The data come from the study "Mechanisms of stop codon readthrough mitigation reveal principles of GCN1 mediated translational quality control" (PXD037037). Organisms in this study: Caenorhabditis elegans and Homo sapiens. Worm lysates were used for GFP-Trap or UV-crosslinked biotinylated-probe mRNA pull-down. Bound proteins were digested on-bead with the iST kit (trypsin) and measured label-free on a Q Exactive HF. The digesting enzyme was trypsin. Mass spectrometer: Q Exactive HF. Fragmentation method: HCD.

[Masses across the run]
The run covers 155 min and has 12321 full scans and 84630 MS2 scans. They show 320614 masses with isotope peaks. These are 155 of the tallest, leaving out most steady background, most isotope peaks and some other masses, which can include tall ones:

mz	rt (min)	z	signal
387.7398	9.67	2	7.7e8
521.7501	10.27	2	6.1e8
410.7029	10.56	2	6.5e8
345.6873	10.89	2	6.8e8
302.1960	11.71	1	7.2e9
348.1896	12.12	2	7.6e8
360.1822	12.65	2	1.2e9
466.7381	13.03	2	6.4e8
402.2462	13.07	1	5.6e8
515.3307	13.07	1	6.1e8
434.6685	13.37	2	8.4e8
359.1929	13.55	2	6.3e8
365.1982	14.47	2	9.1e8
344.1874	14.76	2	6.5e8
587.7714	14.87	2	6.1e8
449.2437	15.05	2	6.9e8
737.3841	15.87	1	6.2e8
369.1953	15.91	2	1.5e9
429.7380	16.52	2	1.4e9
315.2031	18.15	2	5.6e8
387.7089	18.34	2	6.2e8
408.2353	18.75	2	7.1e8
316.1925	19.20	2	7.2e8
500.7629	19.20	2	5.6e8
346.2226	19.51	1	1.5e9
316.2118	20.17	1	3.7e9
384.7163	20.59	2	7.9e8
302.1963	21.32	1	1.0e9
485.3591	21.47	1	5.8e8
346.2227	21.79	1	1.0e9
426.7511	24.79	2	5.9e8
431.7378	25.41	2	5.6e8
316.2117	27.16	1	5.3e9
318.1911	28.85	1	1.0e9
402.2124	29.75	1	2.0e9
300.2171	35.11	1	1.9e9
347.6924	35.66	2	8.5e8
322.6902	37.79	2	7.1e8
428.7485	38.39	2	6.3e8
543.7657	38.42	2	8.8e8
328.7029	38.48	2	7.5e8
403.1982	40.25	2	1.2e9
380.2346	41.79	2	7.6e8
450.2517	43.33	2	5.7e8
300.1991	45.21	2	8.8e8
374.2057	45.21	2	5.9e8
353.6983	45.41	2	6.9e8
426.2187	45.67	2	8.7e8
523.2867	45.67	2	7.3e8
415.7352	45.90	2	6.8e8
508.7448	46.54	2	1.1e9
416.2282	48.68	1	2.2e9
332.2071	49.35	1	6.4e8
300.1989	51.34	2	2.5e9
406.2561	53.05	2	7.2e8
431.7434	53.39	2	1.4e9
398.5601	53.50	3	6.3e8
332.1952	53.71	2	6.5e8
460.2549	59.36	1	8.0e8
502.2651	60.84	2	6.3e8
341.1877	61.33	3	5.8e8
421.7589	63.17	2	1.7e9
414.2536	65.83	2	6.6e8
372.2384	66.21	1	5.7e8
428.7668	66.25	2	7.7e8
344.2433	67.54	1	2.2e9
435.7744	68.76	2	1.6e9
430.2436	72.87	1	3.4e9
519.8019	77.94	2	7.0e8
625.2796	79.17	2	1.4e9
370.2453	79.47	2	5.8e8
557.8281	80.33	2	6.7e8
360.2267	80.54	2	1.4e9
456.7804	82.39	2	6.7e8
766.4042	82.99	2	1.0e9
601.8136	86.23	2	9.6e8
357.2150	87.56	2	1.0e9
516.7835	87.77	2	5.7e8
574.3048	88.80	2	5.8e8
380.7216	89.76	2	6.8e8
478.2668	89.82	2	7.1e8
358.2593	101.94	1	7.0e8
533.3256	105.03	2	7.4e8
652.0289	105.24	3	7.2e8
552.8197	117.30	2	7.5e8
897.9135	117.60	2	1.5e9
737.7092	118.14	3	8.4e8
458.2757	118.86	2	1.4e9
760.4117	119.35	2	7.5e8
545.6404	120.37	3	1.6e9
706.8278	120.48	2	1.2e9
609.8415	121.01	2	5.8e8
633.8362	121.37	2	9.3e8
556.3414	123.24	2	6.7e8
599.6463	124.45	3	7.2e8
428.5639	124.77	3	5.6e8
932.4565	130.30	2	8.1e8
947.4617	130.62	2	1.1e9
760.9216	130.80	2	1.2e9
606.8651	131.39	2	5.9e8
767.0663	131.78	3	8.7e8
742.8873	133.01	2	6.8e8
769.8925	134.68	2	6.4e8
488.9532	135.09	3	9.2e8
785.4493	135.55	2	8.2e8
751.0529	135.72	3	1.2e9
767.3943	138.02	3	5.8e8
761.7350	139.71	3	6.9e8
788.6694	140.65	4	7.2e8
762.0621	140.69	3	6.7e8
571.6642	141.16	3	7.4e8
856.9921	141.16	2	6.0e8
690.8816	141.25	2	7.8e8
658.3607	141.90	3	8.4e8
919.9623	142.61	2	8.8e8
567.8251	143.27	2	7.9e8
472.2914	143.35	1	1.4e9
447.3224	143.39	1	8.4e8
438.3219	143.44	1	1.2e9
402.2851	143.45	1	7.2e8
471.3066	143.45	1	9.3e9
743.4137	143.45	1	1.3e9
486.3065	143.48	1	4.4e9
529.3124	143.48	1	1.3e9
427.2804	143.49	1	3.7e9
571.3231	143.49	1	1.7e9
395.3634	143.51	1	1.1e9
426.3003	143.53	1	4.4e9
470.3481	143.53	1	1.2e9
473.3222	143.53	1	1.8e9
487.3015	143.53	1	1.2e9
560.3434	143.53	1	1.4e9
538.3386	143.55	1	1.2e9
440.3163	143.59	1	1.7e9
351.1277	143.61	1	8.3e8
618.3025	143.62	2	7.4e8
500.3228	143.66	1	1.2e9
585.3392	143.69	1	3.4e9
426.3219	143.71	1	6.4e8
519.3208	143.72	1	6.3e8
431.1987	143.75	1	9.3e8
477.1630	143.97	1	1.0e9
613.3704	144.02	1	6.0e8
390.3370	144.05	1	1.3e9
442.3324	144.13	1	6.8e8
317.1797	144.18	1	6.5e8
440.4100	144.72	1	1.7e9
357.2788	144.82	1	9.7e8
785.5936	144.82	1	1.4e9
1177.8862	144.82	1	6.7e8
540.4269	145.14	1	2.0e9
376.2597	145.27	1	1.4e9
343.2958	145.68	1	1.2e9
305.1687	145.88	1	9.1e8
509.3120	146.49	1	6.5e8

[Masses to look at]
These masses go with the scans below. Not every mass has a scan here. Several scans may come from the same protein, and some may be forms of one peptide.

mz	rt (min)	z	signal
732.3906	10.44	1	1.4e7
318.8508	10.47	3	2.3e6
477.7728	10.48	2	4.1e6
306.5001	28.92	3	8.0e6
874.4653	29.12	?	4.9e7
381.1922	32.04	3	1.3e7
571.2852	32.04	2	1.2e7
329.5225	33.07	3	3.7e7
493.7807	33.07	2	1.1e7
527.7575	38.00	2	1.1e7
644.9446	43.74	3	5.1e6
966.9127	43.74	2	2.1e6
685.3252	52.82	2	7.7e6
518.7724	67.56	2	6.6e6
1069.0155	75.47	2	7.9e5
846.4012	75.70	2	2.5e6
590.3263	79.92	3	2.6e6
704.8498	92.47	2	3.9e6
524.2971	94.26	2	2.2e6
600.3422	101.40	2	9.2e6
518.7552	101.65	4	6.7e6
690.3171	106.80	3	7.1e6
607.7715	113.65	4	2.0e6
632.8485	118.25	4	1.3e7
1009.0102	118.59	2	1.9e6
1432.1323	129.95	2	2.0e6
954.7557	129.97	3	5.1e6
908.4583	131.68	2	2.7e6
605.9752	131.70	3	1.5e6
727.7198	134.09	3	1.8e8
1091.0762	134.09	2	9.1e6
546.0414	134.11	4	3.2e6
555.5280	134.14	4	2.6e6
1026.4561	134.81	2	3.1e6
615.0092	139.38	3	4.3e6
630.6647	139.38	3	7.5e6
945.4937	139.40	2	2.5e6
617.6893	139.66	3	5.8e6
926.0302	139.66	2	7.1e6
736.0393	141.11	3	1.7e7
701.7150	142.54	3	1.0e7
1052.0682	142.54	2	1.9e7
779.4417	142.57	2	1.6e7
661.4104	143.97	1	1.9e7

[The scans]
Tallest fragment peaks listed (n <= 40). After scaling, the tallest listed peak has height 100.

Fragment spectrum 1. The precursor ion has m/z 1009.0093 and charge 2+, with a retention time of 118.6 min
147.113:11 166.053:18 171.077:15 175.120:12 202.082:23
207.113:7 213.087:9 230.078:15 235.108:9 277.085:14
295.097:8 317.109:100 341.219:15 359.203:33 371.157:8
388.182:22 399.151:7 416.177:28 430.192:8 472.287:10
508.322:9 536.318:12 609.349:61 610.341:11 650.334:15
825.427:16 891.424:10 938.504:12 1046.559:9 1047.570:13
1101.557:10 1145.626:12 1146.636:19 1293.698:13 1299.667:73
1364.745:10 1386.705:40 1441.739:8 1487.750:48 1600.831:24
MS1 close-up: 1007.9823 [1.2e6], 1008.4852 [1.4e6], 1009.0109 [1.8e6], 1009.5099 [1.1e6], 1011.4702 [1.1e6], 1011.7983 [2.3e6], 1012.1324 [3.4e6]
Fragment matches: 175.120: y1, 202.082: b2, 230.078: internal-ND, 317.109: b3, 359.203: y3, 388.182: a4, 399.151: b4-NH3, 416.177: b4, 472.287: y4, 609.349: y5, 650.334: y11++, 825.427: y7, 938.504: y8, 1299.667: y11, 1386.705: y12, 1487.750: y13, 1600.831: y14
Best candidate: SNDVLTSPTYITDHLPSR with an M+1 precursor
Confidence: 99%
From: MARVEL domain-containing protein (C39H7.4, Q18550)

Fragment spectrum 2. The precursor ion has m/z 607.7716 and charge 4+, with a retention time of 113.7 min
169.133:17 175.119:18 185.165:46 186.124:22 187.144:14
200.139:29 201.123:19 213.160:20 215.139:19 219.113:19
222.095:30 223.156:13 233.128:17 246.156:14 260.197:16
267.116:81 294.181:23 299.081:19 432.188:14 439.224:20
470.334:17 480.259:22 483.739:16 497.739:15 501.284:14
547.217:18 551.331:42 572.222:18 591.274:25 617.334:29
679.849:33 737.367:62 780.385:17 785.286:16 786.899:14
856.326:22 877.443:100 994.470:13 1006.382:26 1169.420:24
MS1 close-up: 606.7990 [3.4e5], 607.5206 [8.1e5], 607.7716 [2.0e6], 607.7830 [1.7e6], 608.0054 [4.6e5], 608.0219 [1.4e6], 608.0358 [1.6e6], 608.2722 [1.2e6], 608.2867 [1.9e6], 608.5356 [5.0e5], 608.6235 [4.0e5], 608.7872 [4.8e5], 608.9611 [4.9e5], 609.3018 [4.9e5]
Fragment matches: 260.197: y2, 267.116: a2, 432.188: internal-PYGN, 439.224: y8++, 547.217: internal-PYGND, 617.334: y6, 780.385: y7, 877.443: y8
Best candidate: MYMSEHGDWYHIPYGNDAIK with an M+1 precursor
Confidence: 60%
Alternative assignments: another sequence or form, 40%
From: protein-disulfide reductase (C32D5.8, Q65ZJ7), if the peptide is right

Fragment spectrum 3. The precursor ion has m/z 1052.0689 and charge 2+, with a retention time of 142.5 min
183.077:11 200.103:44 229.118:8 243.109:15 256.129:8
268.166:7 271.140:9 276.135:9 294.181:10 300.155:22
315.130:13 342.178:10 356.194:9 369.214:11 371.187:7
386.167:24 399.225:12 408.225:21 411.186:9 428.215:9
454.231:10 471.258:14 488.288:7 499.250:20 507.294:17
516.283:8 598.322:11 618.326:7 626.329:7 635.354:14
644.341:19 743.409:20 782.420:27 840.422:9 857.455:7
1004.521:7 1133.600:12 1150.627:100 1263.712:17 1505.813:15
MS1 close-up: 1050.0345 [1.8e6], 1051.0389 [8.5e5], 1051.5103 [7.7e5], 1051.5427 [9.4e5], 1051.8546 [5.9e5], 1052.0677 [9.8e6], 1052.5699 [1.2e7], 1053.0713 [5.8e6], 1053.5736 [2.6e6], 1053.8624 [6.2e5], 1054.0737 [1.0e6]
Fragment matches: 183.077: b2-NH3, 200.103: b2, 229.118: internal-DL, 243.109: internal-NQ, 256.129: internal-PGT, 268.166: internal-LPG, 271.140: b3, 276.135: internal-FQ, 294.181: y2, 300.155: internal-ADL, 315.130: internal-QAD, 342.178: internal-VNQ, 356.194: internal-NQL, 369.214: internal-LPGT, 386.167: b4, 399.225: internal-ADLV, 408.225: y3, 428.215: internal-QADL, 471.258: a5, 488.288: internal-IFQV, 499.250: b5, 507.294: y4, 516.283: internal-PGTIF, 598.322: b6, 618.326: y5-NH3, 635.354: y5, 644.341: internal-PGTIFQ, 782.420: y6, 840.422: b8, 1133.600: y10-NH3, 1150.627: y10, 1263.712: y11, 1505.813: y13
Best candidate: AQADLVNQLPGTIFQVNFK
Confidence: 99%
From: Carboxypeptidase (CELE_Y16B4A.2, K8ESM2)

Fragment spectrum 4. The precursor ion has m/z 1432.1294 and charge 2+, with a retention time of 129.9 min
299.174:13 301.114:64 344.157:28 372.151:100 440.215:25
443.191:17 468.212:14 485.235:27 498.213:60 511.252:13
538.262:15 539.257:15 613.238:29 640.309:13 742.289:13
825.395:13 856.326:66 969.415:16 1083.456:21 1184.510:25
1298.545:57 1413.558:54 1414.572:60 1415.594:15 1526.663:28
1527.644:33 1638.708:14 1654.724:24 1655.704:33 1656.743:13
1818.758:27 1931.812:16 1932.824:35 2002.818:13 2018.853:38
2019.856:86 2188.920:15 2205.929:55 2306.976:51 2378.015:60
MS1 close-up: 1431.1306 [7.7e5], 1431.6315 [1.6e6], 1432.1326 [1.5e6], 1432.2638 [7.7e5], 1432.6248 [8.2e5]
Fragment matches: 299.174: internal-NAI, 301.114: b3, 344.157: a4, 372.151: b4, 468.212: b5-NH3, 485.235: b5, 498.213: y3, 538.262: b6-H2O, 539.257: b6-NH3, 613.238: y4, 742.289: y5, 825.395: b8-H2O, 856.326: y6, 969.415: y7, 1083.456: y8, 1184.510: y9, 1298.545: y10, 1413.558: y11, 1414.572: y11 M+1, 1526.663: y12, 1655.704: y13, 1818.758: y14, 1932.824: y15, 2002.818: y16-NH3, 2019.856: y16, 2188.920: y17-NH3, 2205.929: y17, 2306.976: y18, 2378.015: y19
Best candidate: ADNAIATWSNYQ(deam)IDNTNINEDC(cam)YR with an M+1 precursor
Confidence: 85%
Alternative assignments: another sequence or form, 15%
From: Carboxypeptidase (CELE_Y16B4A.2, K8ESM2)

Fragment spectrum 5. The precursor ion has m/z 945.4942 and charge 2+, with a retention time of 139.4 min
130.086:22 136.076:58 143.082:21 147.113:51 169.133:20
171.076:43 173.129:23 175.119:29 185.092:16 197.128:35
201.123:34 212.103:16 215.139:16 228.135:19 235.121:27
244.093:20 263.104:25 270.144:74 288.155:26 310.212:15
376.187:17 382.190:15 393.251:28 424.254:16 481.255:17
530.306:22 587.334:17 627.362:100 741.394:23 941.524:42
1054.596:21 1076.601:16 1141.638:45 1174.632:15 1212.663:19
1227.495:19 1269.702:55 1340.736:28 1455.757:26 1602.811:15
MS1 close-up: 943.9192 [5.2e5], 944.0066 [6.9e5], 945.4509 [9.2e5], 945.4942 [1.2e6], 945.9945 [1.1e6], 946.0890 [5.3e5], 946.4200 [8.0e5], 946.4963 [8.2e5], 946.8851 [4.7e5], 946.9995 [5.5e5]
Fragment matches: 130.086: y1-NH3, 147.113: y1, 173.129: internal-SI-CO, 201.123: internal-SI, 212.103: internal-NP, 228.135: internal-LN, 235.121: internal-PH, 244.093: internal-DAG, 263.104: internal-FD, 270.144: b3-H2O, 288.155: b3, 376.187: internal-IFD, 382.190: internal-PHF, 393.251: y3, 481.255: internal-PHFV, 530.306: y4, 627.362: y5, 741.394: y6, 941.524: y8, 1054.596: y9, 1141.638: y10, 1212.663: y11, 1269.702: y12, 1340.736: y13, 1455.757: y14, 1602.811: y15
Best candidate: SSIFDAGASISLNPHFVK
Confidence: 99%
From: Glyceraldehyde-3-phosphate dehydrogenase 2 (gpd-2, P17329) (or a close relative)

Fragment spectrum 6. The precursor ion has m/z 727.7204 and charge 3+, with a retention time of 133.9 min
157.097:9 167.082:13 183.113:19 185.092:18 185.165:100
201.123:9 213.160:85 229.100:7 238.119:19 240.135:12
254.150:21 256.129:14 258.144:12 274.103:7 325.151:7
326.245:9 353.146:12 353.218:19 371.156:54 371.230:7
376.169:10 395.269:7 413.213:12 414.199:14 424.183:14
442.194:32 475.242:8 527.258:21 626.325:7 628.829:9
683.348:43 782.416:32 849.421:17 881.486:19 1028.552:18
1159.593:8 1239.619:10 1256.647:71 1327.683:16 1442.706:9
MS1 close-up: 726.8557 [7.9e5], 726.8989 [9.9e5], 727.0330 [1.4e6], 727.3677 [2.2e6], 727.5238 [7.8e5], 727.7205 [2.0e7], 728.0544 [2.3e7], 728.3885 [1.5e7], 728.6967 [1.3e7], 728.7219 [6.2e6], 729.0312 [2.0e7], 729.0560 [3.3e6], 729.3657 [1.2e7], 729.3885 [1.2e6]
Fragment matches: 157.097: internal-VG, 167.082: internal-PS-H2O, 183.113: internal-IS-H2O, 185.092: internal-PS, 185.165: a2, 201.123: internal-IS, 213.160: b2, 229.100: internal-PM, 238.119: internal-SAP-H2O, 256.129: internal-SAP, 258.144: y2-H2O, 274.103: internal-SAD, 326.245: b3, 371.156: internal-PSAD, 376.169: internal-PMF, 395.269: b4-H2O, 413.213: y3, 442.194: internal-PSADA, 527.258: y4, 626.325: y5, 628.829: y11++, 683.348: y6, 782.416: y7, 849.421: y16++, 881.486: y8, 1028.552: y9, 1159.593: y10, 1239.619: y11-NH3, 1256.647: y11, 1327.683: y12, 1442.706: y13
Best candidate: VIISAPSADAPMFVVGVNHEK
Confidence: 99%
From: Glyceraldehyde-3-phosphate dehydrogenase 2 (gpd-2, P17329) (or a close relative)

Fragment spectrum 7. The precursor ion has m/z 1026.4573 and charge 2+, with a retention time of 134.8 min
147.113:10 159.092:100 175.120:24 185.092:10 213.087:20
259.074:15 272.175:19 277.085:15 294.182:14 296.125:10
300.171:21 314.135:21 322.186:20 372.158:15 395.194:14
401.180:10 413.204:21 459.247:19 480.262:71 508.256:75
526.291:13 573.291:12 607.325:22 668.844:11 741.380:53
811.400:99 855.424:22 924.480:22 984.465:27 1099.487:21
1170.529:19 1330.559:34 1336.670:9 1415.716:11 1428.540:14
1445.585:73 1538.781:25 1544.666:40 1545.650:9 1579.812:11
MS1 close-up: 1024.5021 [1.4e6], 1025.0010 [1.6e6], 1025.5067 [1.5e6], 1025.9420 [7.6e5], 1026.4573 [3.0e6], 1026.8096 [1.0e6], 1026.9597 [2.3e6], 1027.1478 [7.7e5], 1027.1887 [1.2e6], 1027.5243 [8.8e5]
Fragment matches: 159.092: imm(W), 175.120: y1, 272.175: internal-LW-CO, 294.182: a3, 300.171: internal-LW, 322.186: y2, 401.180: internal-WVD, 459.247: y3, 480.262: a4, 508.256: b4, 573.291: y4, 607.325: b5, 741.380: y6, 855.424: y7, 984.465: y8, 1099.487: y9, 1170.529: y10, 1330.559: y11, 1445.585: y12, 1544.666: y13
Best candidate: (pyro)-QPLWVDC(cam)ADENPANHFR
Confidence: 99%
From: Carboxypeptidase (CELE_Y16B4A.2, K8ESM2)

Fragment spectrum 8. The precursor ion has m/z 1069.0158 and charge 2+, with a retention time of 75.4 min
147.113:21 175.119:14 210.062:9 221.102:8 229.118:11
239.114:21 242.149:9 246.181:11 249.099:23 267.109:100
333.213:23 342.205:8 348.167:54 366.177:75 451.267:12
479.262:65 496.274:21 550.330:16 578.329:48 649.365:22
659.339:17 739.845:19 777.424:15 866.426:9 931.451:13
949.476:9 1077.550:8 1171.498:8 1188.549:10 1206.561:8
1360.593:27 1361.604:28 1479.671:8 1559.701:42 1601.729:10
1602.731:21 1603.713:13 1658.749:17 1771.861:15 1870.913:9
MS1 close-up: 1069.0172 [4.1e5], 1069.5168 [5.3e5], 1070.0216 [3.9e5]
Fragment matches: 147.113: y1, 229.118: internal-EV, 239.114: a2, 246.181: y2, 249.099: b2-H2O, 267.109: b2, 333.213: y3, 342.205: internal-EVL, 348.167: b3-H2O, 366.177: b3, 451.267: a4, 479.262: b4, 496.274: y4, 550.330: a5, 578.329: b5, 649.365: b6, 659.339: y5, 739.845: b14++, 777.424: b7, 931.451: y8, 949.476: b9, 1188.549: y10, 1206.561: b11, 1360.593: y12, 1361.604: y12 M+1, 1559.701: y14, 1658.749: y15, 1771.861: y16, 1870.913: y17
Best candidate: HEVLVAQGDQESNAYYSVK
Confidence: 99%
From: Intestinal acid PHOsphatase (pho-8, P90949)

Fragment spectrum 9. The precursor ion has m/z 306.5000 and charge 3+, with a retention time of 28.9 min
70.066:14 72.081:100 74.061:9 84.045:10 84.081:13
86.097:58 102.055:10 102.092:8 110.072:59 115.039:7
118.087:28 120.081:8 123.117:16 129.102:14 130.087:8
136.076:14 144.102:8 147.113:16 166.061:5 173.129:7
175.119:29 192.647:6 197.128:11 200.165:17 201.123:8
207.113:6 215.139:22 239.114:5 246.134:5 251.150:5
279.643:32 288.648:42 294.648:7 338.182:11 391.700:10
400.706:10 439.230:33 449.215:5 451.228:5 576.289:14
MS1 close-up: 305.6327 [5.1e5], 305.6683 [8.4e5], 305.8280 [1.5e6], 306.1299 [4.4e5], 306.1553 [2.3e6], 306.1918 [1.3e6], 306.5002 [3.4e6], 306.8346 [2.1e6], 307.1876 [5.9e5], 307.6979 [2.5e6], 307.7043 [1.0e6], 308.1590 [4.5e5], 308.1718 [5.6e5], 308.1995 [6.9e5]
Fragment matches: 72.081: imm(V), 74.061: imm(T), 84.045: imm(E-H2O), 86.097: imm(L/I), 102.055: imm(E), 110.072: imm(H), 136.076: imm(Y), 175.119: y1, 201.123: a2, 239.114: internal-HT, 251.150: internal-LH, 279.643: y4-H2O++, 288.648: y4++, 338.182: y2, 400.706: y6-H2O++, 439.230: y3, 576.289: y4
Best candidate: VELHTYR
Confidence: 95%
From: palmitoyl-protein hydrolase (ath-1, A0A061ACY0)

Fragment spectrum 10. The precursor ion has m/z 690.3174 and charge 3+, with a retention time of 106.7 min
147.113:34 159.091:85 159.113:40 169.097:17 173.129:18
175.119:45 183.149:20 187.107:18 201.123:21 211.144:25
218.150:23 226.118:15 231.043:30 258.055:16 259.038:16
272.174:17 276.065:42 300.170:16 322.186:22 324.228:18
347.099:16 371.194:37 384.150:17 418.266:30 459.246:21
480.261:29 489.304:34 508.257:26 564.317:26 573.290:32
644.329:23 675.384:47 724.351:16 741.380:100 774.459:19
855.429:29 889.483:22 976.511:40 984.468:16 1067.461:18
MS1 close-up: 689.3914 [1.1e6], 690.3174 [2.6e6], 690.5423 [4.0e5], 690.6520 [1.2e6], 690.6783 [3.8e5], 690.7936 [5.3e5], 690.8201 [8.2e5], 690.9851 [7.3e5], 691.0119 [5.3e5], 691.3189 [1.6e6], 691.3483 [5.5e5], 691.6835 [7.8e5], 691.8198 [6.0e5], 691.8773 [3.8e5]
Relative to scan 7, this peptide measures about 17.03 Da heavier. The peaks in common include scan 7's y1, y2, y3, y4, y6, y7 and y8.
Fragment matches: 159.091: imm(W), 169.097: internal-PA, 175.119: y1, 183.149: internal-PL-CO, 211.144: internal-PL, 226.118: b2, 272.174: internal-LW-CO, 276.065: internal-DC(cam), 300.170: internal-LW, 322.186: y2, 347.099: internal-DC(cam)A, 371.194: y6++, 459.246: y3, 508.257: b4-NH3, 573.290: y4, 644.329: y5, 724.351: y6-NH3, 741.380: y6, 855.429: y7, 984.468: y8, 1067.461: b9-H2O
Best candidate: QPLWVDC(cam)ADENPANHFR
Confidence: 99%
From: Carboxypeptidase (CELE_Y16B4A.2, K8ESM2)

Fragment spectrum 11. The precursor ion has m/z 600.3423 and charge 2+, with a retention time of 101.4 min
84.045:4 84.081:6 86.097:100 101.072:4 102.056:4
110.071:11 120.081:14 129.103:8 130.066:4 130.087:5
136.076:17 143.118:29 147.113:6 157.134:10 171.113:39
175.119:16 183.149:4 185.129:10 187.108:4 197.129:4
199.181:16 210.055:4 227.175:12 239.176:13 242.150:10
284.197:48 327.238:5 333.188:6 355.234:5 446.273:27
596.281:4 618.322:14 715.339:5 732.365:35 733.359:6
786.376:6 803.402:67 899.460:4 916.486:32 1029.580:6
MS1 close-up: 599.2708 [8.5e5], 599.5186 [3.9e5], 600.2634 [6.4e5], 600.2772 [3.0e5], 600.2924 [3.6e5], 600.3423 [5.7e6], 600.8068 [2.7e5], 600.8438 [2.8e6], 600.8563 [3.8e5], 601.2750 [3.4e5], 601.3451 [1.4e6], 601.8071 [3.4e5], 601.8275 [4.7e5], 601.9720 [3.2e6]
Fragment matches: 86.097: imm(L/I), 143.118: a2, 157.134: internal-LA-CO, 171.113: b2, 175.119: y1, 185.129: internal-LA, 199.181: internal-LL-CO, 227.175: internal-LL, 284.197: b3, 333.188: y3, 446.273: y4, 618.322: y6, 715.339: y7-NH3, 732.365: y7, 786.376: y8-NH3, 803.402: y8, 899.460: y9-NH3, 916.486: y9
Best candidate: GLLLANGDLSAR
Confidence: 99%
From: Carboxypeptidase (CELE_Y16B4A.2, K8ESM2)

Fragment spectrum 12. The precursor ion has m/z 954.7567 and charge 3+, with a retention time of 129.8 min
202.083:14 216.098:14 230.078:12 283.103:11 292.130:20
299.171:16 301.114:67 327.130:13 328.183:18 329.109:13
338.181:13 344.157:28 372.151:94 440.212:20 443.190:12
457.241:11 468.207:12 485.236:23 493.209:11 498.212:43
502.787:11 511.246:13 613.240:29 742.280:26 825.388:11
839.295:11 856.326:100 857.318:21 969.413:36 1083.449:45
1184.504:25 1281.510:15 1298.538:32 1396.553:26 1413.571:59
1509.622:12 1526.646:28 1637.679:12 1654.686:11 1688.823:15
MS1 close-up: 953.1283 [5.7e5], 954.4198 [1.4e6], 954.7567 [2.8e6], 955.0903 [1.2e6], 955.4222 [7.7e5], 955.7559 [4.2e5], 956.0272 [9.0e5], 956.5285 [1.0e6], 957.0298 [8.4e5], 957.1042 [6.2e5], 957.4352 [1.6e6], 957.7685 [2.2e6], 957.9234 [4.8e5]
Fragment matches: 202.083: internal-SN, 216.098: internal-NT, 230.078: internal-DN, 283.103: b3-H2O, 292.130: internal-YQ, 299.171: internal-NAI, 301.114: b3, 338.181: y2, 344.157: a4, 372.151: b4, 457.241: a5, 468.207: b5-NH3, 485.236: b5, 498.212: y3, 613.240: y4, 742.280: y5, 825.388: b8-H2O, 839.295: y6-NH3, 856.326: y6, 969.413: y7, 1083.449: y8, 1184.504: y9, 1281.510: y10-NH3, 1298.538: y10, 1396.553: y11-NH3, 1413.571: y11, 1509.622: y12-NH3, 1526.646: y12, 1637.679: y13-NH3
Best candidate: ADNAIATWSNYQIDNTNINEDC(cam)YR with an M+1 precursor
Confidence: 99%
From: Carboxypeptidase (CELE_Y16B4A.2, K8ESM2)

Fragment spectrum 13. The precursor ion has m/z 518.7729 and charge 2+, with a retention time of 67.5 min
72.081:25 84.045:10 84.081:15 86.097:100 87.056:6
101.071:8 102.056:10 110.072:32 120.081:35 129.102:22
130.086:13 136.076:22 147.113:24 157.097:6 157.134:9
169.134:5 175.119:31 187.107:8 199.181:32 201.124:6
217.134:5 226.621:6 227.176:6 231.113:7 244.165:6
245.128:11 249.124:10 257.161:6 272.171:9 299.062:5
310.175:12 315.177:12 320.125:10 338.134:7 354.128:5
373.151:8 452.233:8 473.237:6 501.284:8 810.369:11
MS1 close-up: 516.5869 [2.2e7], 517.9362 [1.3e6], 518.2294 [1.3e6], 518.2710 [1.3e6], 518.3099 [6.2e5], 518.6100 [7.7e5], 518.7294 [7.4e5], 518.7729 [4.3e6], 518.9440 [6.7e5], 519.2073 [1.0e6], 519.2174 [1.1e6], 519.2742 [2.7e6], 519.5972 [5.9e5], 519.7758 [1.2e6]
Fragment matches: 84.081: imm(K-NH3), 86.097: imm(L/I), 129.102: y1-H2O, 130.086: y1-NH3, 136.076: imm(Y), 147.113: y1, 199.181: a2, 227.176: b2, 310.175: y2, 320.125: internal-SSY-H2O, 338.134: internal-SSY, 473.237: y3, 810.369: y6
Best candidate: ILSSYYYK
Confidence: 95%
From: Carboxypeptidase (CELE_Y16B4A.2, K8ESM2)

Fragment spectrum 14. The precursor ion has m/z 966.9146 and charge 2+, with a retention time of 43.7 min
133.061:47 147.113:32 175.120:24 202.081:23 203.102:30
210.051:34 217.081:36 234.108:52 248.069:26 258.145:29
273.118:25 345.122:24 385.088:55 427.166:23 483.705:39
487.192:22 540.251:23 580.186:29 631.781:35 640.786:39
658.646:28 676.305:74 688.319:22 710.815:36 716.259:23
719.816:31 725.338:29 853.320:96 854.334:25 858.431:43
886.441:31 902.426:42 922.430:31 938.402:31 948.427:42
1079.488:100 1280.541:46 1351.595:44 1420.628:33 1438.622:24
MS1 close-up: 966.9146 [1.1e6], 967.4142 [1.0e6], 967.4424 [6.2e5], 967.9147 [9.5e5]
Fragment matches: 133.061: y1, 202.081: internal-SN, 203.102: internal-TT, 217.081: y2-NH3, 234.108: y2, 248.069: internal-SC(cam), 273.118: internal-SNA, 483.705: b8++, 487.192: b4, 540.251: b9++, 631.781: b11-H2O++, 640.786: b11++, 676.305: b12++, 710.815: b13-H2O++, 716.259: b6, 719.816: b13++, 853.320: b7, 854.334: y8, 1079.488: b9, 1280.541: b11, 1351.595: b12, 1420.628: b13-H2O, 1438.622: b13
Best candidate: YDHANDHIISNASC(cam)TTN
Confidence: 99%
From: Glyceraldehyde-3-phosphate dehydrogenase 2 (gpd-2, P17329) (or a close relative)

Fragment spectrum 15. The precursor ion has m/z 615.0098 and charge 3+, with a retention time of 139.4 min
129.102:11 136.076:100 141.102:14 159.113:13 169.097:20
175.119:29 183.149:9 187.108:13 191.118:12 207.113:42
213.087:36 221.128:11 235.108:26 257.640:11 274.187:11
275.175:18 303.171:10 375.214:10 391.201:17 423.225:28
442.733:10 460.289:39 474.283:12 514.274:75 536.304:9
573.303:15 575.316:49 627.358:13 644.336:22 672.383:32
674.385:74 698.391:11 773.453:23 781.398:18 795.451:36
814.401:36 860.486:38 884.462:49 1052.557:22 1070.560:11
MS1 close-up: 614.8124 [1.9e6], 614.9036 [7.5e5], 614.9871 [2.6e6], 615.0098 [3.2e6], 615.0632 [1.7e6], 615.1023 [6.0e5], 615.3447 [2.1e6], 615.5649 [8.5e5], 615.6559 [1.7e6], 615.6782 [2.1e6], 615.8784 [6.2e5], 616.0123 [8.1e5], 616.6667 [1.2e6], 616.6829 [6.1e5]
Fragment matches: 175.119: y1, 191.118: a2, 375.214: b3, 442.733: b8++, 460.289: y4, 474.283: b4, 575.316: y5, 672.383: b6, 674.385: y6, 773.453: y7, 860.486: y8, 884.462: b8, 1052.557: b10-H2O, 1070.560: b10
Best candidate: AFRVPTPDVSVVDLTAR
Confidence: 99%
From: Glyceraldehyde-3-phosphate dehydrogenase 2 (gpd-2, P17329) (or a close relative)

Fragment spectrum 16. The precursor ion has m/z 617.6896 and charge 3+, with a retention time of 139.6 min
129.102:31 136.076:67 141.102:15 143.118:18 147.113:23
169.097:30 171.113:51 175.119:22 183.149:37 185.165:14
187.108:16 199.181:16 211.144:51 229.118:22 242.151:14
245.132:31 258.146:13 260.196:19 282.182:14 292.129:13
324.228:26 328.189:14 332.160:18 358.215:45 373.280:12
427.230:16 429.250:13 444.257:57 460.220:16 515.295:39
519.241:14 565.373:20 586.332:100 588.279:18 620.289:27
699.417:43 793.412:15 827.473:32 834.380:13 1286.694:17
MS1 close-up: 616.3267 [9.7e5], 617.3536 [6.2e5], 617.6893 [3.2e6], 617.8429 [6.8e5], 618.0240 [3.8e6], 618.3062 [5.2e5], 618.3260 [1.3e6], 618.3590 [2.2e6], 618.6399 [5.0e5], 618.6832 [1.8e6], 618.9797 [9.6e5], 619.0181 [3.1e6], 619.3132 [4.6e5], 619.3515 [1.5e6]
Fragment matches: 136.076: imm(Y), 141.102: internal-AP-CO, 143.118: a2, 169.097: internal-AP, 171.113: b2, 175.119: y1, 183.149: internal-PL-CO, 211.144: internal-PL, 242.151: b3, 282.182: internal-APL, 292.129: internal-YQ, 324.228: internal-PLL, 332.160: internal-PAY, 427.230: y4-NH3, 444.257: y4, 460.220: internal-PAYQ, 515.295: y5, 565.373: b6, 586.332: y6, 588.279: internal-PAYQQ, 699.417: y7, 827.473: y8, 1286.694: y12
Best candidate: VAAPLLPAYQQLAAPATR
Confidence: 99%
From: Carboxypeptidase (CELE_Y16B4A.2, K8ESM2)

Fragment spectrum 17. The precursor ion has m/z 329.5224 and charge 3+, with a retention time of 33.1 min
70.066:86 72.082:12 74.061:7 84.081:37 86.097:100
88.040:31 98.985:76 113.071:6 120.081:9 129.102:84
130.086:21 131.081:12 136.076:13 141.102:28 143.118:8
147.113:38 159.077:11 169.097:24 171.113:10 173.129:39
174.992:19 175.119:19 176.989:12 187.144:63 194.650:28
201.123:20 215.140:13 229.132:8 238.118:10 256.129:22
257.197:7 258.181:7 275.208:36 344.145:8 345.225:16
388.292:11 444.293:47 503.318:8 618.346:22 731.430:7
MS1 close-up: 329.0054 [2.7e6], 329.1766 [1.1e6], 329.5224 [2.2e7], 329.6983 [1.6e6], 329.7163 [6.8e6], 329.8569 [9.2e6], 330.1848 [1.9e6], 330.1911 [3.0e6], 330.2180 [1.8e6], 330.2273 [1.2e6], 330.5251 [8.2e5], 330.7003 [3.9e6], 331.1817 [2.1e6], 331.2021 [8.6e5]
Fragment matches: 70.066: imm(P), 74.061: y1++, 84.081: imm(K-NH3), 86.097: imm(L/I), 88.040: imm(D), 129.102: y1-H2O, 130.086: y1-NH3, 131.081: internal-AS-CO, 141.102: a2, 147.113: y1, 159.077: internal-AS, 169.097: b2, 173.129: internal-SL-CO, 194.650: y3++, 201.123: internal-SL, 238.118: b3-H2O, 256.129: b3, 257.197: y2-H2O, 258.181: y2-NH3, 275.208: y2, 344.145: internal-LDD, 388.292: y3, 503.318: y4, 618.346: y5, 731.430: y6
Best candidate: PASLDDIKK
Confidence: 99%
From: Glyceraldehyde-3-phosphate dehydrogenase 2 (gpd-2, P17329) (or a close relative)

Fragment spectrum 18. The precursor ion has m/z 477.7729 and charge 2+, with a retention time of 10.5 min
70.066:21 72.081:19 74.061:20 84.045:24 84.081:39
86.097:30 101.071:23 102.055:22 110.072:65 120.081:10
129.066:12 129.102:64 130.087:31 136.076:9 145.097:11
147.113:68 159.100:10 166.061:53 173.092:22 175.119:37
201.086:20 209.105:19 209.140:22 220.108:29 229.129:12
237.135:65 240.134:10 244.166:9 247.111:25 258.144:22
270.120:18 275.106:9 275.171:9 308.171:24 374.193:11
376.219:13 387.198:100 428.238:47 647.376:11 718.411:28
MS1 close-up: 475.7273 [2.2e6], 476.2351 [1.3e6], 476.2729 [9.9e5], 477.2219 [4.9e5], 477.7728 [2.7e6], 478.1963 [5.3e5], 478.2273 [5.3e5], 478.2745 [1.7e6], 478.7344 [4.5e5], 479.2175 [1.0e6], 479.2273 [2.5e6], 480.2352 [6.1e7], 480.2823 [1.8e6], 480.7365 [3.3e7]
Fragment matches: 72.081: imm(V), 74.061: imm(T), 84.045: imm(Q-NH3), 84.081: imm(K-NH3), 101.071: imm(Q), 110.072: imm(H), 129.102: y1-H2O, 130.087: y1-NH3, 147.113: y1, 209.140: a2, 237.135: b2, 258.144: y2-NH3, 275.171: y2, 308.171: b3, 376.219: y3, 428.238: y8++, 647.376: y6, 718.411: y7
Best candidate: VHAVTATQK
Confidence: 99%
From: Glyceraldehyde-3-phosphate dehydrogenase 2 (gpd-2, P17329) (or a close relative)

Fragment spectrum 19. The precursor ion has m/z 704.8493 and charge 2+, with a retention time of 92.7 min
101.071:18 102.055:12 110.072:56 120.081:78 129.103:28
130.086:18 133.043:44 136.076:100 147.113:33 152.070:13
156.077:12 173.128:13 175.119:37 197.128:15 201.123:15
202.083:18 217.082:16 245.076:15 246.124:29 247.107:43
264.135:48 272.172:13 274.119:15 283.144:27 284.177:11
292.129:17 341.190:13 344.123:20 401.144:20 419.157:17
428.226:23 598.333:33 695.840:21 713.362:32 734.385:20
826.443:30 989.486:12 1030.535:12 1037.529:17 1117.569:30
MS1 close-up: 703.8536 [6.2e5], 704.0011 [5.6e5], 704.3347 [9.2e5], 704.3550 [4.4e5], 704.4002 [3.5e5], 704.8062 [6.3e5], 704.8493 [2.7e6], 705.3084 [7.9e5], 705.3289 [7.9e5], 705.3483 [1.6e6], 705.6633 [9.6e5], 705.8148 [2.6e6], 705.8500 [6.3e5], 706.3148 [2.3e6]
Fragment matches: 101.071: a1, 110.072: imm(H), 120.081: imm(F), 129.103: y1-H2O, 130.086: y1-NH3, 136.076: imm(Y), 147.113: y1, 173.128: internal-LS-CO, 201.123: internal-LS, 264.135: a2, 274.119: b2-H2O, 284.177: y2, 292.129: b2, 341.190: y3, 419.157: b4-NH3, 428.226: y4, 598.333: y6, 695.840: precursor-H2O++, 713.362: y7, 826.443: y8, 1030.535: y10, 1117.569: y11
Best candidate: QYSGFLDGLSGHK
Confidence: 99%
From: Carboxypeptidase (CELE_Y16B4A.2, K8ESM2)

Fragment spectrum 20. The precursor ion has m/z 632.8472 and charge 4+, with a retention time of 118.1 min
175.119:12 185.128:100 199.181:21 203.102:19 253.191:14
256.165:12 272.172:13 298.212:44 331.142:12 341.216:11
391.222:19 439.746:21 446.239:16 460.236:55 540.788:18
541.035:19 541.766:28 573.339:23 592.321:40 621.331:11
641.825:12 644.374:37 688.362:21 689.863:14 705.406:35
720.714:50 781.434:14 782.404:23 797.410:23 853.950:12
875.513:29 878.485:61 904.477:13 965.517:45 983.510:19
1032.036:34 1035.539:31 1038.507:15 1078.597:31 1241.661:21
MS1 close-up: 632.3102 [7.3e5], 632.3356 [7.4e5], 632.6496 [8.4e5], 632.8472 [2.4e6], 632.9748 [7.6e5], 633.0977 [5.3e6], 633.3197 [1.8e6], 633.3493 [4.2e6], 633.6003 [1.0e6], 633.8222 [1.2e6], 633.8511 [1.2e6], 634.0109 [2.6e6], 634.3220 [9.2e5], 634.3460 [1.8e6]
Fragment matches: 175.119: y1, 185.128: b2, 256.165: internal-AIA, 272.172: y2, 298.212: b3, 391.222: y7++, 439.746: y8++, 573.339: y5, 621.331: y11++, 644.374: y6, 688.362: y20+++, 689.863: y12++, 720.714: y21+++, 781.434: y7, 797.410: y15++, 853.950: y16++, 878.485: y8, 904.477: y17++, 965.517: y9, 983.510: y19++, 1032.036: y20++, 1078.597: y10, 1241.661: y11
Best candidate: IAIAPPSATLSGAHYLSPHASTLPR
Confidence: 99%
From: MARVEL domain-containing protein (C39H7.4, Q18550)

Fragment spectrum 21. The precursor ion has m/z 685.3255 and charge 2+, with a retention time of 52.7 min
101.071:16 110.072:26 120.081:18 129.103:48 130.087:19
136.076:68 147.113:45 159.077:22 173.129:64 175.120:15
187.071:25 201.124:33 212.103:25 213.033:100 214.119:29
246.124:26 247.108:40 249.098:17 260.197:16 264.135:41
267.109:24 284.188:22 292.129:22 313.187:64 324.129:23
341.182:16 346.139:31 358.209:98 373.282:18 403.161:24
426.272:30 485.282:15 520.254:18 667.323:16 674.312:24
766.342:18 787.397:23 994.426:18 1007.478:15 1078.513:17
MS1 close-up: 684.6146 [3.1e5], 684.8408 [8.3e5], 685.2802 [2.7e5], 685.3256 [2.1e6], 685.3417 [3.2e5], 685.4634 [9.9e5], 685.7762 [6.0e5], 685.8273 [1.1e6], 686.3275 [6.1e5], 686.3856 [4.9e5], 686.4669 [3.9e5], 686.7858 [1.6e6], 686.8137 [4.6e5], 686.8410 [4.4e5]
Fragment matches: 101.071: a1, 129.103: y1-H2O, 130.087: y1-NH3, 136.076: imm(Y), 147.113: y1, 264.135: a2, 292.129: b2, 341.182: y3-NH3, 346.139: b3-NH3, 358.209: y3, 403.161: b4-NH3, 674.312: y6, 787.397: y7, 994.426: b9-H2O, 1007.478: y9, 1078.513: y10
Best candidate: QYAGYLNSDPNK
Confidence: 99%
From: Carboxypeptidase (CELE_Y16B4A.2, K8ESM2)

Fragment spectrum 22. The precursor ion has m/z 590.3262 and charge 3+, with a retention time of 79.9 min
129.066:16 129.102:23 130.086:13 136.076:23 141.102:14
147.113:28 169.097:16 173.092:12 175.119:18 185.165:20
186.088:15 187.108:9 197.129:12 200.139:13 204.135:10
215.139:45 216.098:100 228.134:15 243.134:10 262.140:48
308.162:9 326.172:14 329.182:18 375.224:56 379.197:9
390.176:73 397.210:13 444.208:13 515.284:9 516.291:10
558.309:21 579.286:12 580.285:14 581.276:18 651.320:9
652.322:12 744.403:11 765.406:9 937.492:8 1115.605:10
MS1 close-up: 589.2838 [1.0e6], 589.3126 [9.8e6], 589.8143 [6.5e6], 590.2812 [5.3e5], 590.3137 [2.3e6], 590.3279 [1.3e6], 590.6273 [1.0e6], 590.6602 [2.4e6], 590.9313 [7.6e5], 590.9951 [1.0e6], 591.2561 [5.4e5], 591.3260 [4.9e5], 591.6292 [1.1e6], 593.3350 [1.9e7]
Fragment matches: 129.066: b2, 129.102: y1-H2O, 130.086: y1-NH3, 147.113: y1, 186.088: b3, 187.108: y2-NH3, 204.135: y2, 558.309: y12++, 1115.605: y12
Best candidate: GAGQNIIPASTGAAK(cm)AVGK
Confidence: 35%
Alternative assignments: another sequence or form, 65%
From: Glyceraldehyde-3-phosphate dehydrogenase 2 (gpd-2, P17329) (or a close relative), if the peptide is right

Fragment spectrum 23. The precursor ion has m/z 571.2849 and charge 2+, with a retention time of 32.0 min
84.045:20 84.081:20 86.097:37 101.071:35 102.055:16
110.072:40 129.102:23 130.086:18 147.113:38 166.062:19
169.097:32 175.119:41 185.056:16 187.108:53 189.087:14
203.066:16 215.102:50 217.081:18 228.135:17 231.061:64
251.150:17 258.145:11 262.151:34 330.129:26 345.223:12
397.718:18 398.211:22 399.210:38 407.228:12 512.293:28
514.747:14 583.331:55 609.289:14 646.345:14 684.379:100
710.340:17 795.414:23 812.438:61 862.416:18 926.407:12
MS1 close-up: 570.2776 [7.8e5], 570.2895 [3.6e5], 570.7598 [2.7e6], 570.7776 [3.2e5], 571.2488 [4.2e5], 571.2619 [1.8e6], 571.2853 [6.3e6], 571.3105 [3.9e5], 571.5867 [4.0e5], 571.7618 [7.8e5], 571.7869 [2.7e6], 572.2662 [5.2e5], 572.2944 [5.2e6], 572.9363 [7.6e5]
Fragment matches: 84.045: imm(Q-NH3), 86.097: imm(L/I), 101.071: imm(Q), 110.072: imm(H), 175.119: y1, 187.108: internal-DV-CO, 203.066: a2, 215.102: internal-DV, 228.135: internal-VQ, 231.061: b2, 251.150: internal-IH, 262.151: y2, 330.129: b3, 397.718: y7-H2O++, 398.211: y7-NH3++, 399.210: y3, 512.293: y4, 583.331: y5, 684.379: y6, 795.414: y7-NH3, 812.438: y7
Best candidate: DDVQTAIHSR
Confidence: 99%
From: Carboxypeptidase (CELE_Y16B4A.2, K8ESM2)

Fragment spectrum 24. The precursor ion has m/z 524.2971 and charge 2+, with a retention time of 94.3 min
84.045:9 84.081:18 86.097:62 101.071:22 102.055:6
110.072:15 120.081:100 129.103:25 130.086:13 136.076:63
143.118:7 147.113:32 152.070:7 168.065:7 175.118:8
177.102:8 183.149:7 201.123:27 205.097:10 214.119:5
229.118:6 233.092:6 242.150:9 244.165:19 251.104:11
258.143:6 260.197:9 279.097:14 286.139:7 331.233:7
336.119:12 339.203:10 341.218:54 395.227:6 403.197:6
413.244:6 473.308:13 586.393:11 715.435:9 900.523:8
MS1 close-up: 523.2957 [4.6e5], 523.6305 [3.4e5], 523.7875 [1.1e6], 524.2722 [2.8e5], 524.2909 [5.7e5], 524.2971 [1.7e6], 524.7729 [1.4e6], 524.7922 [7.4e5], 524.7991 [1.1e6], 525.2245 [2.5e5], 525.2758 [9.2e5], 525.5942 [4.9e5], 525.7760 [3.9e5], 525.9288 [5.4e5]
Fragment matches: 84.045: imm(E-H2O), 84.081: imm(K-NH3), 86.097: imm(L/I), 101.071: imm(Q), 102.055: imm(E), 120.081: imm(F), 129.103: y1-H2O, 130.086: y1-NH3, 147.113: y1, 177.102: a2, 205.097: b2, 214.119: internal-AAA, 260.197: y2, 331.233: y3, 413.244: y8-H2O++, 473.308: y5, 586.393: y6, 715.435: y7, 900.523: y9
Best candidate: FGQEIAAALK
Confidence: 99%
From: Carboxypeptidase (CELE_Y16B4A.2, K8ESM2)

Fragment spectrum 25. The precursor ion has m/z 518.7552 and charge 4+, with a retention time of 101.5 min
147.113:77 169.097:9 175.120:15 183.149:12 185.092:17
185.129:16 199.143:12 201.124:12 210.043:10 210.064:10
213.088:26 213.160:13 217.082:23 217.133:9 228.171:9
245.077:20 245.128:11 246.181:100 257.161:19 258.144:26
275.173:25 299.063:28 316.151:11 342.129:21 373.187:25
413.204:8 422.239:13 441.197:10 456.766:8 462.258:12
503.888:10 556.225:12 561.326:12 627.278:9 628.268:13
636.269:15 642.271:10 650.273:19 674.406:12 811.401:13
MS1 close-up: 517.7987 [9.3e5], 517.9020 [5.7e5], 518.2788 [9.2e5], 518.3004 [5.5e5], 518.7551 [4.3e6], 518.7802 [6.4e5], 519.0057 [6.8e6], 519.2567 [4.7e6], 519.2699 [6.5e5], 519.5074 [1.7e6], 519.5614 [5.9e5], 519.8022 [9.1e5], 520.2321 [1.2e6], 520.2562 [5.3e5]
Fragment matches: no ion series assigned
Best candidate: unassigned

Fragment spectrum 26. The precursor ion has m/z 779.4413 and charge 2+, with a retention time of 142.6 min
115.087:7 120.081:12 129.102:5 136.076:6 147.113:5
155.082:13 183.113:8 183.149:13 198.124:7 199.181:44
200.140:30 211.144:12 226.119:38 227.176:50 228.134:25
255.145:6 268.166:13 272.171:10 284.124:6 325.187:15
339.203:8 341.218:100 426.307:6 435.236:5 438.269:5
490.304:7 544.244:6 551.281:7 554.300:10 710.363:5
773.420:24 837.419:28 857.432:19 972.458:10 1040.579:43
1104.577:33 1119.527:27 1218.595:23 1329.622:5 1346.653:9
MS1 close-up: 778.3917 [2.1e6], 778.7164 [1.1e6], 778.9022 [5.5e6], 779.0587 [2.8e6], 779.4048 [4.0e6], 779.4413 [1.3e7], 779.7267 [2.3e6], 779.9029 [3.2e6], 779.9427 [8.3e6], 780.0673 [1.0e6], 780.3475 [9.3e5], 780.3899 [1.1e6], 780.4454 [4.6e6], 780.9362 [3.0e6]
Fragment matches: 120.081: imm(F), 129.102: y1-H2O, 147.113: y1, 199.181: a2, 227.176: b2, 268.166: internal-LPG, 284.124: internal-PAD, 325.187: internal-NLP, 339.203: internal-GLPA, 341.218: b3, 438.269: internal-INLP, 490.304: y4-CH4SO, 544.244: internal-PADM(ox)L, 551.281: internal-PGLPAD, 554.300: y4, 773.420: y7-CH4SO, 837.419: y7, 1040.579: y10-CH4SO, 1104.577: y10
Best candidate: IINLPGLPADM(ox)LFK
Confidence: 90%
From: Carboxypeptidase (CELE_Y16B4A.2, K8ESM2)

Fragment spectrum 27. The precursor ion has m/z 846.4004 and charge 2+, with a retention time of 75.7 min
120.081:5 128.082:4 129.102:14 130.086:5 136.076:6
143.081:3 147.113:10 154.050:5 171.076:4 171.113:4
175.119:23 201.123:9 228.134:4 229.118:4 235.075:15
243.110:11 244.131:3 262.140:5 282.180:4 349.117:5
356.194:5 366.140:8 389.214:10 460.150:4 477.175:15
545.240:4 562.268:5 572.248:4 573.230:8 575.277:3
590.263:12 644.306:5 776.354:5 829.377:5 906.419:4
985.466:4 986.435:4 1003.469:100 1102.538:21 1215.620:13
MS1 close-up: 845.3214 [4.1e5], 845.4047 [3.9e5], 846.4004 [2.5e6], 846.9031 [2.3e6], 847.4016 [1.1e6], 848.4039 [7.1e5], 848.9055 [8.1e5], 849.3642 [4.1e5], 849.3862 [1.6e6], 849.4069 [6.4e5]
Fragment matches: 171.076: b2-CH4SO, 175.119: y1, 235.075: b2, 243.110: internal-NQ, 349.117: b3, 356.194: internal-NQL, 389.214: y3, 460.150: b4-NH3, 477.175: b4, 562.268: a5, 572.248: b5-H2O, 573.230: b5-NH3, 575.277: y5, 590.263: b5, 906.419: y8, 985.466: y9-H2O, 986.435: y9-NH3, 1003.469: y9, 1102.538: y10, 1215.620: y11
Best candidate: SM(ox)NQLVPETTADVDR
Confidence: 99%
From: MARVEL domain-containing protein (C39H7.4, Q18550)

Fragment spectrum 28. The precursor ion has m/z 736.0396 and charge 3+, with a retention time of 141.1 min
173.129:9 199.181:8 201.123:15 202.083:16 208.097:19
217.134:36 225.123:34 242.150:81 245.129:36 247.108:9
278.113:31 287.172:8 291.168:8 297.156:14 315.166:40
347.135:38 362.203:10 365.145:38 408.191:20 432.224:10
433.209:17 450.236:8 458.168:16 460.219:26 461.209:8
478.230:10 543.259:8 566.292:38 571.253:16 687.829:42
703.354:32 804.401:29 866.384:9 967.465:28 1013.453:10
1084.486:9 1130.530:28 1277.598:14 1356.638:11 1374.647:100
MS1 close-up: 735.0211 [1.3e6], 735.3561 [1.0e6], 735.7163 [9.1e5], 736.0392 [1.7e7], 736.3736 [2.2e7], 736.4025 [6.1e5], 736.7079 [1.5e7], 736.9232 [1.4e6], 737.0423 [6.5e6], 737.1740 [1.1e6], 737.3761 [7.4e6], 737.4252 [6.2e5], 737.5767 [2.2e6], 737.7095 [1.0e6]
Fragment matches: 173.129: internal-SL-CO, 201.123: internal-SL, 202.083: internal-NS, 217.134: internal-PF-CO, 225.123: b2-NH3, 242.150: b2, 245.129: internal-PF, 278.113: internal-YN, 291.168: y3, 297.156: internal-NSL-H2O, 315.166: internal-NSL, 347.135: internal-YNS-H2O, 362.203: y4, 365.145: internal-YNS, 408.191: internal-PFY, 478.230: internal-YNSL, 566.292: y6, 571.253: internal-PFYY, 687.829: y12++, 703.354: y7, 804.401: y8, 967.465: y9, 1130.530: y10, 1277.598: y11, 1356.638: y12-H2O, 1374.647: y12
Best candidate: LQYNSLIPFYYTHGFAGSK
Confidence: 99%
From: Carboxypeptidase (CELE_Y16B4A.2, K8ESM2)

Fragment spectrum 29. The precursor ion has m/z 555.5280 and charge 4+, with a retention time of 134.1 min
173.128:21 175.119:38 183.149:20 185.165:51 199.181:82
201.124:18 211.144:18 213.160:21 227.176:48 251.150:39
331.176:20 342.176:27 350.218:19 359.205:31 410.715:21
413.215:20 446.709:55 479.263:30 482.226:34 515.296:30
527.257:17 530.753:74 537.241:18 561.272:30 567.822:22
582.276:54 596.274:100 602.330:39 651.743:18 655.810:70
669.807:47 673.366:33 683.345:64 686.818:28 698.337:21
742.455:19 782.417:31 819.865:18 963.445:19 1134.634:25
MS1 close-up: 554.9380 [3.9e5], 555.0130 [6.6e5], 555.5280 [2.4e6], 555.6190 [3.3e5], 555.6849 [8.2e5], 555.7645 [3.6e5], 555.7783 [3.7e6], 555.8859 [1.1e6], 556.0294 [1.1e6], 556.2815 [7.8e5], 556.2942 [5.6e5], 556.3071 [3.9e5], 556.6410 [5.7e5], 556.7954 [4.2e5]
Fragment matches: 185.165: a2, 213.160: b2, 342.176: y6++, 413.215: y3, 527.257: y4, 683.345: y6, 782.417: y7, 819.865: y15++, 963.445: b10
Best candidate: VIISAPSADAPMFVVGVNHEK, carrying a calcium ion in place of two protons (+37.947 Da) at an undetermined site
Confidence: 40%
Alternative assignments: another sequence or form, 60%
From: Glyceraldehyde-3-phosphate dehydrogenase 2 (gpd-2, P17329) (or a close relative), if the peptide is right

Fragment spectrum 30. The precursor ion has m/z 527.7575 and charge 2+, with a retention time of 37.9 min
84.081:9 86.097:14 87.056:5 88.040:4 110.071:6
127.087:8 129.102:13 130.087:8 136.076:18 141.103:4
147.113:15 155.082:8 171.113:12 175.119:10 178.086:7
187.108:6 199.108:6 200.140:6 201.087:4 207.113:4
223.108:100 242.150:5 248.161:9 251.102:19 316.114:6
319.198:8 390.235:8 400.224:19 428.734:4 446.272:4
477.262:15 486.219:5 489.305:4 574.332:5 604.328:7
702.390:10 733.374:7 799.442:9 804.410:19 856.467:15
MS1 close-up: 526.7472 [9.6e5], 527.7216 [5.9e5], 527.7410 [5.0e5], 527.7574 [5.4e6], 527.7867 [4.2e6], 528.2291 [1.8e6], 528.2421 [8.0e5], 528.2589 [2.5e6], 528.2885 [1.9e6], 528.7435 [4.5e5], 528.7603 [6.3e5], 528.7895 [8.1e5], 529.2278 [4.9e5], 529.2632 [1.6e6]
Fragment matches: no ion series assigned
Best candidate: no confident match
Some peaks fit a peptide that may have been co-isolated: TPGPGAQSALR/2 at m/z 527.79, with 175.119: y1, 199.108: b2, 446.272: y4, 574.332: y5, 702.390: y7, 799.442: y8, 856.467: y9

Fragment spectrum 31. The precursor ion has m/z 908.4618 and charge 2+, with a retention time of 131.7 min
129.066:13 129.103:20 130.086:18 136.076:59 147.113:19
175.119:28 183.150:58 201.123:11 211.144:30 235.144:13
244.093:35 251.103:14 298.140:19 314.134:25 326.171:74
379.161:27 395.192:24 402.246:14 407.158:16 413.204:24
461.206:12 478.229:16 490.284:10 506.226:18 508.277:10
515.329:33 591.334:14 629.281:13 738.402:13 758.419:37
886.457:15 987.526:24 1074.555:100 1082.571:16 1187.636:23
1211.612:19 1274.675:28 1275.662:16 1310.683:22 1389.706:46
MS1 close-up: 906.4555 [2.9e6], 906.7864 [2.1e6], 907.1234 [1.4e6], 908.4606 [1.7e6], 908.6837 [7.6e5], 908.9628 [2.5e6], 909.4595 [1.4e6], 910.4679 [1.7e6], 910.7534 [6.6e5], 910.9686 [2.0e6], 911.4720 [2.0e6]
Fragment matches: 129.066: b2, 129.103: y1-H2O, 130.086: y1-NH3, 136.076: imm(Y), 147.113: y1, 244.093: b3, 379.161: a4, 407.158: b4, 478.229: a5, 490.284: y4, 506.226: b5, 591.334: y5, 738.402: y6, 1082.571: y10, 1211.612: y11, 1310.683: y12
Best candidate: GADYVVESTGVFTTIEK
Confidence: 90%
From: Glyceraldehyde-3-phosphate dehydrogenase 2 (gpd-2, P17329) (or a close relative)

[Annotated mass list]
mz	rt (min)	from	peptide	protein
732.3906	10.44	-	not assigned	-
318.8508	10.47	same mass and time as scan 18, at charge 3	VHAVTATQK	gpd-2 (or a close relative)
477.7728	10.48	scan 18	VHAVTATQK	gpd-2 (or a close relative)
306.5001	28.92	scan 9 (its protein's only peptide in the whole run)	VELHTYR	ath-1 (rests on one peptide)
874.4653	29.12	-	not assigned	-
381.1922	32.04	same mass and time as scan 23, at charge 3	DDVQTAIHSR	Carboxypeptidase (K8ESM2)
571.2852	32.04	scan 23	DDVQTAIHSR	Carboxypeptidase (K8ESM2)
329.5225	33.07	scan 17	PASLDDIKK	gpd-2 (or a close relative)
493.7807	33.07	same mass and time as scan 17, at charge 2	PASLDDIKK	gpd-2 (or a close relative)
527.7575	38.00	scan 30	not assigned	-
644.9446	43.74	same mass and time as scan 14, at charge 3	YDHANDHIISNASC(cam)TTN	gpd-2 (or a close relative)
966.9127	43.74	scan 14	YDHANDHIISNASC(cam)TTN	gpd-2 (or a close relative)
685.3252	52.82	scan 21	QYAGYLNSDPNK	Carboxypeptidase (K8ESM2)
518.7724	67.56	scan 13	ILSSYYYK	Carboxypeptidase (K8ESM2)
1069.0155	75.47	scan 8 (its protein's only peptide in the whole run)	HEVLVAQGDQESNAYYSVK	pho-8 (rests on one peptide)
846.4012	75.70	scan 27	SM(ox)NQLVPETTADVDR	C39H7.4
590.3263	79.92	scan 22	GAGQNIIPASTGAAK(cm)AVGK (only a guess)	gpd-2 (or a close relative), if the peptide is right
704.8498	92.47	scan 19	QYSGFLDGLSGHK	Carboxypeptidase (K8ESM2)
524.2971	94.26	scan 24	FGQEIAAALK	Carboxypeptidase (K8ESM2)
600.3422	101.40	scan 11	GLLLANGDLSAR	Carboxypeptidase (K8ESM2)
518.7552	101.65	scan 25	not assigned	-
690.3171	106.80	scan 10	QPLWVDC(cam)ADENPANHFR	Carboxypeptidase (K8ESM2)
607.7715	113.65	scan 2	MYMSEHGDWYHIPYGNDAIK with an M+1 precursor (uncertain)	C32D5.8, if the peptide is right
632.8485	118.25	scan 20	IAIAPPSATLSGAHYLSPHASTLPR	C39H7.4
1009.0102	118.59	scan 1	SNDVLTSPTYITDHLPSR with an M+1 precursor	C39H7.4
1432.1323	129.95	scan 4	ADNAIATWSNYQ(deam)IDNTNINEDC(cam)YR with an M+1 precursor	Carboxypeptidase (K8ESM2)
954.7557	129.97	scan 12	ADNAIATWSNYQIDNTNINEDC(cam)YR with an M+1 precursor	Carboxypeptidase (K8ESM2)
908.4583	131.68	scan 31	GADYVVESTGVFTTIEK	gpd-2 (or a close relative)
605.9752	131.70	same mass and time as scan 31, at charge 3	GADYVVESTGVFTTIEK	gpd-2 (or a close relative)
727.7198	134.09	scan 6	VIISAPSADAPMFVVGVNHEK	gpd-2 (or a close relative)
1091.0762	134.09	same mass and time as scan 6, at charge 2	VIISAPSADAPMFVVGVNHEK	gpd-2 (or a close relative)
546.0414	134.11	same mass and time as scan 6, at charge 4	VIISAPSADAPMFVVGVNHEK	gpd-2 (or a close relative)
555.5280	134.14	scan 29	VIISAPSADAPMFVVGVNHEK + a calcium ion in place of two protons (+37.947 Da) (site open) (only a guess)	gpd-2 (or a close relative), if the peptide is right
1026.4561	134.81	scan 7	(pyro)-QPLWVDC(cam)ADENPANHFR	Carboxypeptidase (K8ESM2)
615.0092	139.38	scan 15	AFRVPTPDVSVVDLTAR	gpd-2 (or a close relative)
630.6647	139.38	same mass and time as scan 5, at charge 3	SSIFDAGASISLNPHFVK	gpd-2 (or a close relative)
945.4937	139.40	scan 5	SSIFDAGASISLNPHFVK	gpd-2 (or a close relative)
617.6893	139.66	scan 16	VAAPLLPAYQQLAAPATR	Carboxypeptidase (K8ESM2)
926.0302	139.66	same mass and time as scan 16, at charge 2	VAAPLLPAYQQLAAPATR	Carboxypeptidase (K8ESM2)
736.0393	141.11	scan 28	LQYNSLIPFYYTHGFAGSK	Carboxypeptidase (K8ESM2)
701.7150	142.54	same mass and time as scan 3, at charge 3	AQADLVNQLPGTIFQVNFK	Carboxypeptidase (K8ESM2)
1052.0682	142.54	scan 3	AQADLVNQLPGTIFQVNFK	Carboxypeptidase (K8ESM2)
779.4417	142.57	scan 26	IINLPGLPADM(ox)LFK	Carboxypeptidase (K8ESM2)
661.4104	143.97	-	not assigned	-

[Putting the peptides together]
- Scans 1, 20 and 27: 3 peptides of MARVEL domain-containing protein (C39H7.4, Q18550). These scans cover residues 22-64 and 178-192 of its 391 residues.
- Scans 3, 4, 7, 10, 11, 12, 13, 16, 19, 21, 23, 24, 26 and 28: 12 peptides of Carboxypeptidase (CELE_Y16B4A.2, K8ESM2). These scans cover residues 29-59, 209-239, 270-293, 408-417, 493-510, 886-893, 1424-1433, 1435-1451 and 1606-1632 of its 2161 residues.
- Scans 5, 6, 14, 15, 17, 18 and 31: 7 peptides of Glyceraldehyde-3-phosphate dehydrogenase 2 (gpd-2, P17329). These scans cover residues 96-112, 124-161, 184-192, 238-254, 258-266 and 298-315 of its 341 residues. Each could also come from a close relative. Scans 22 and 29 may belong here too.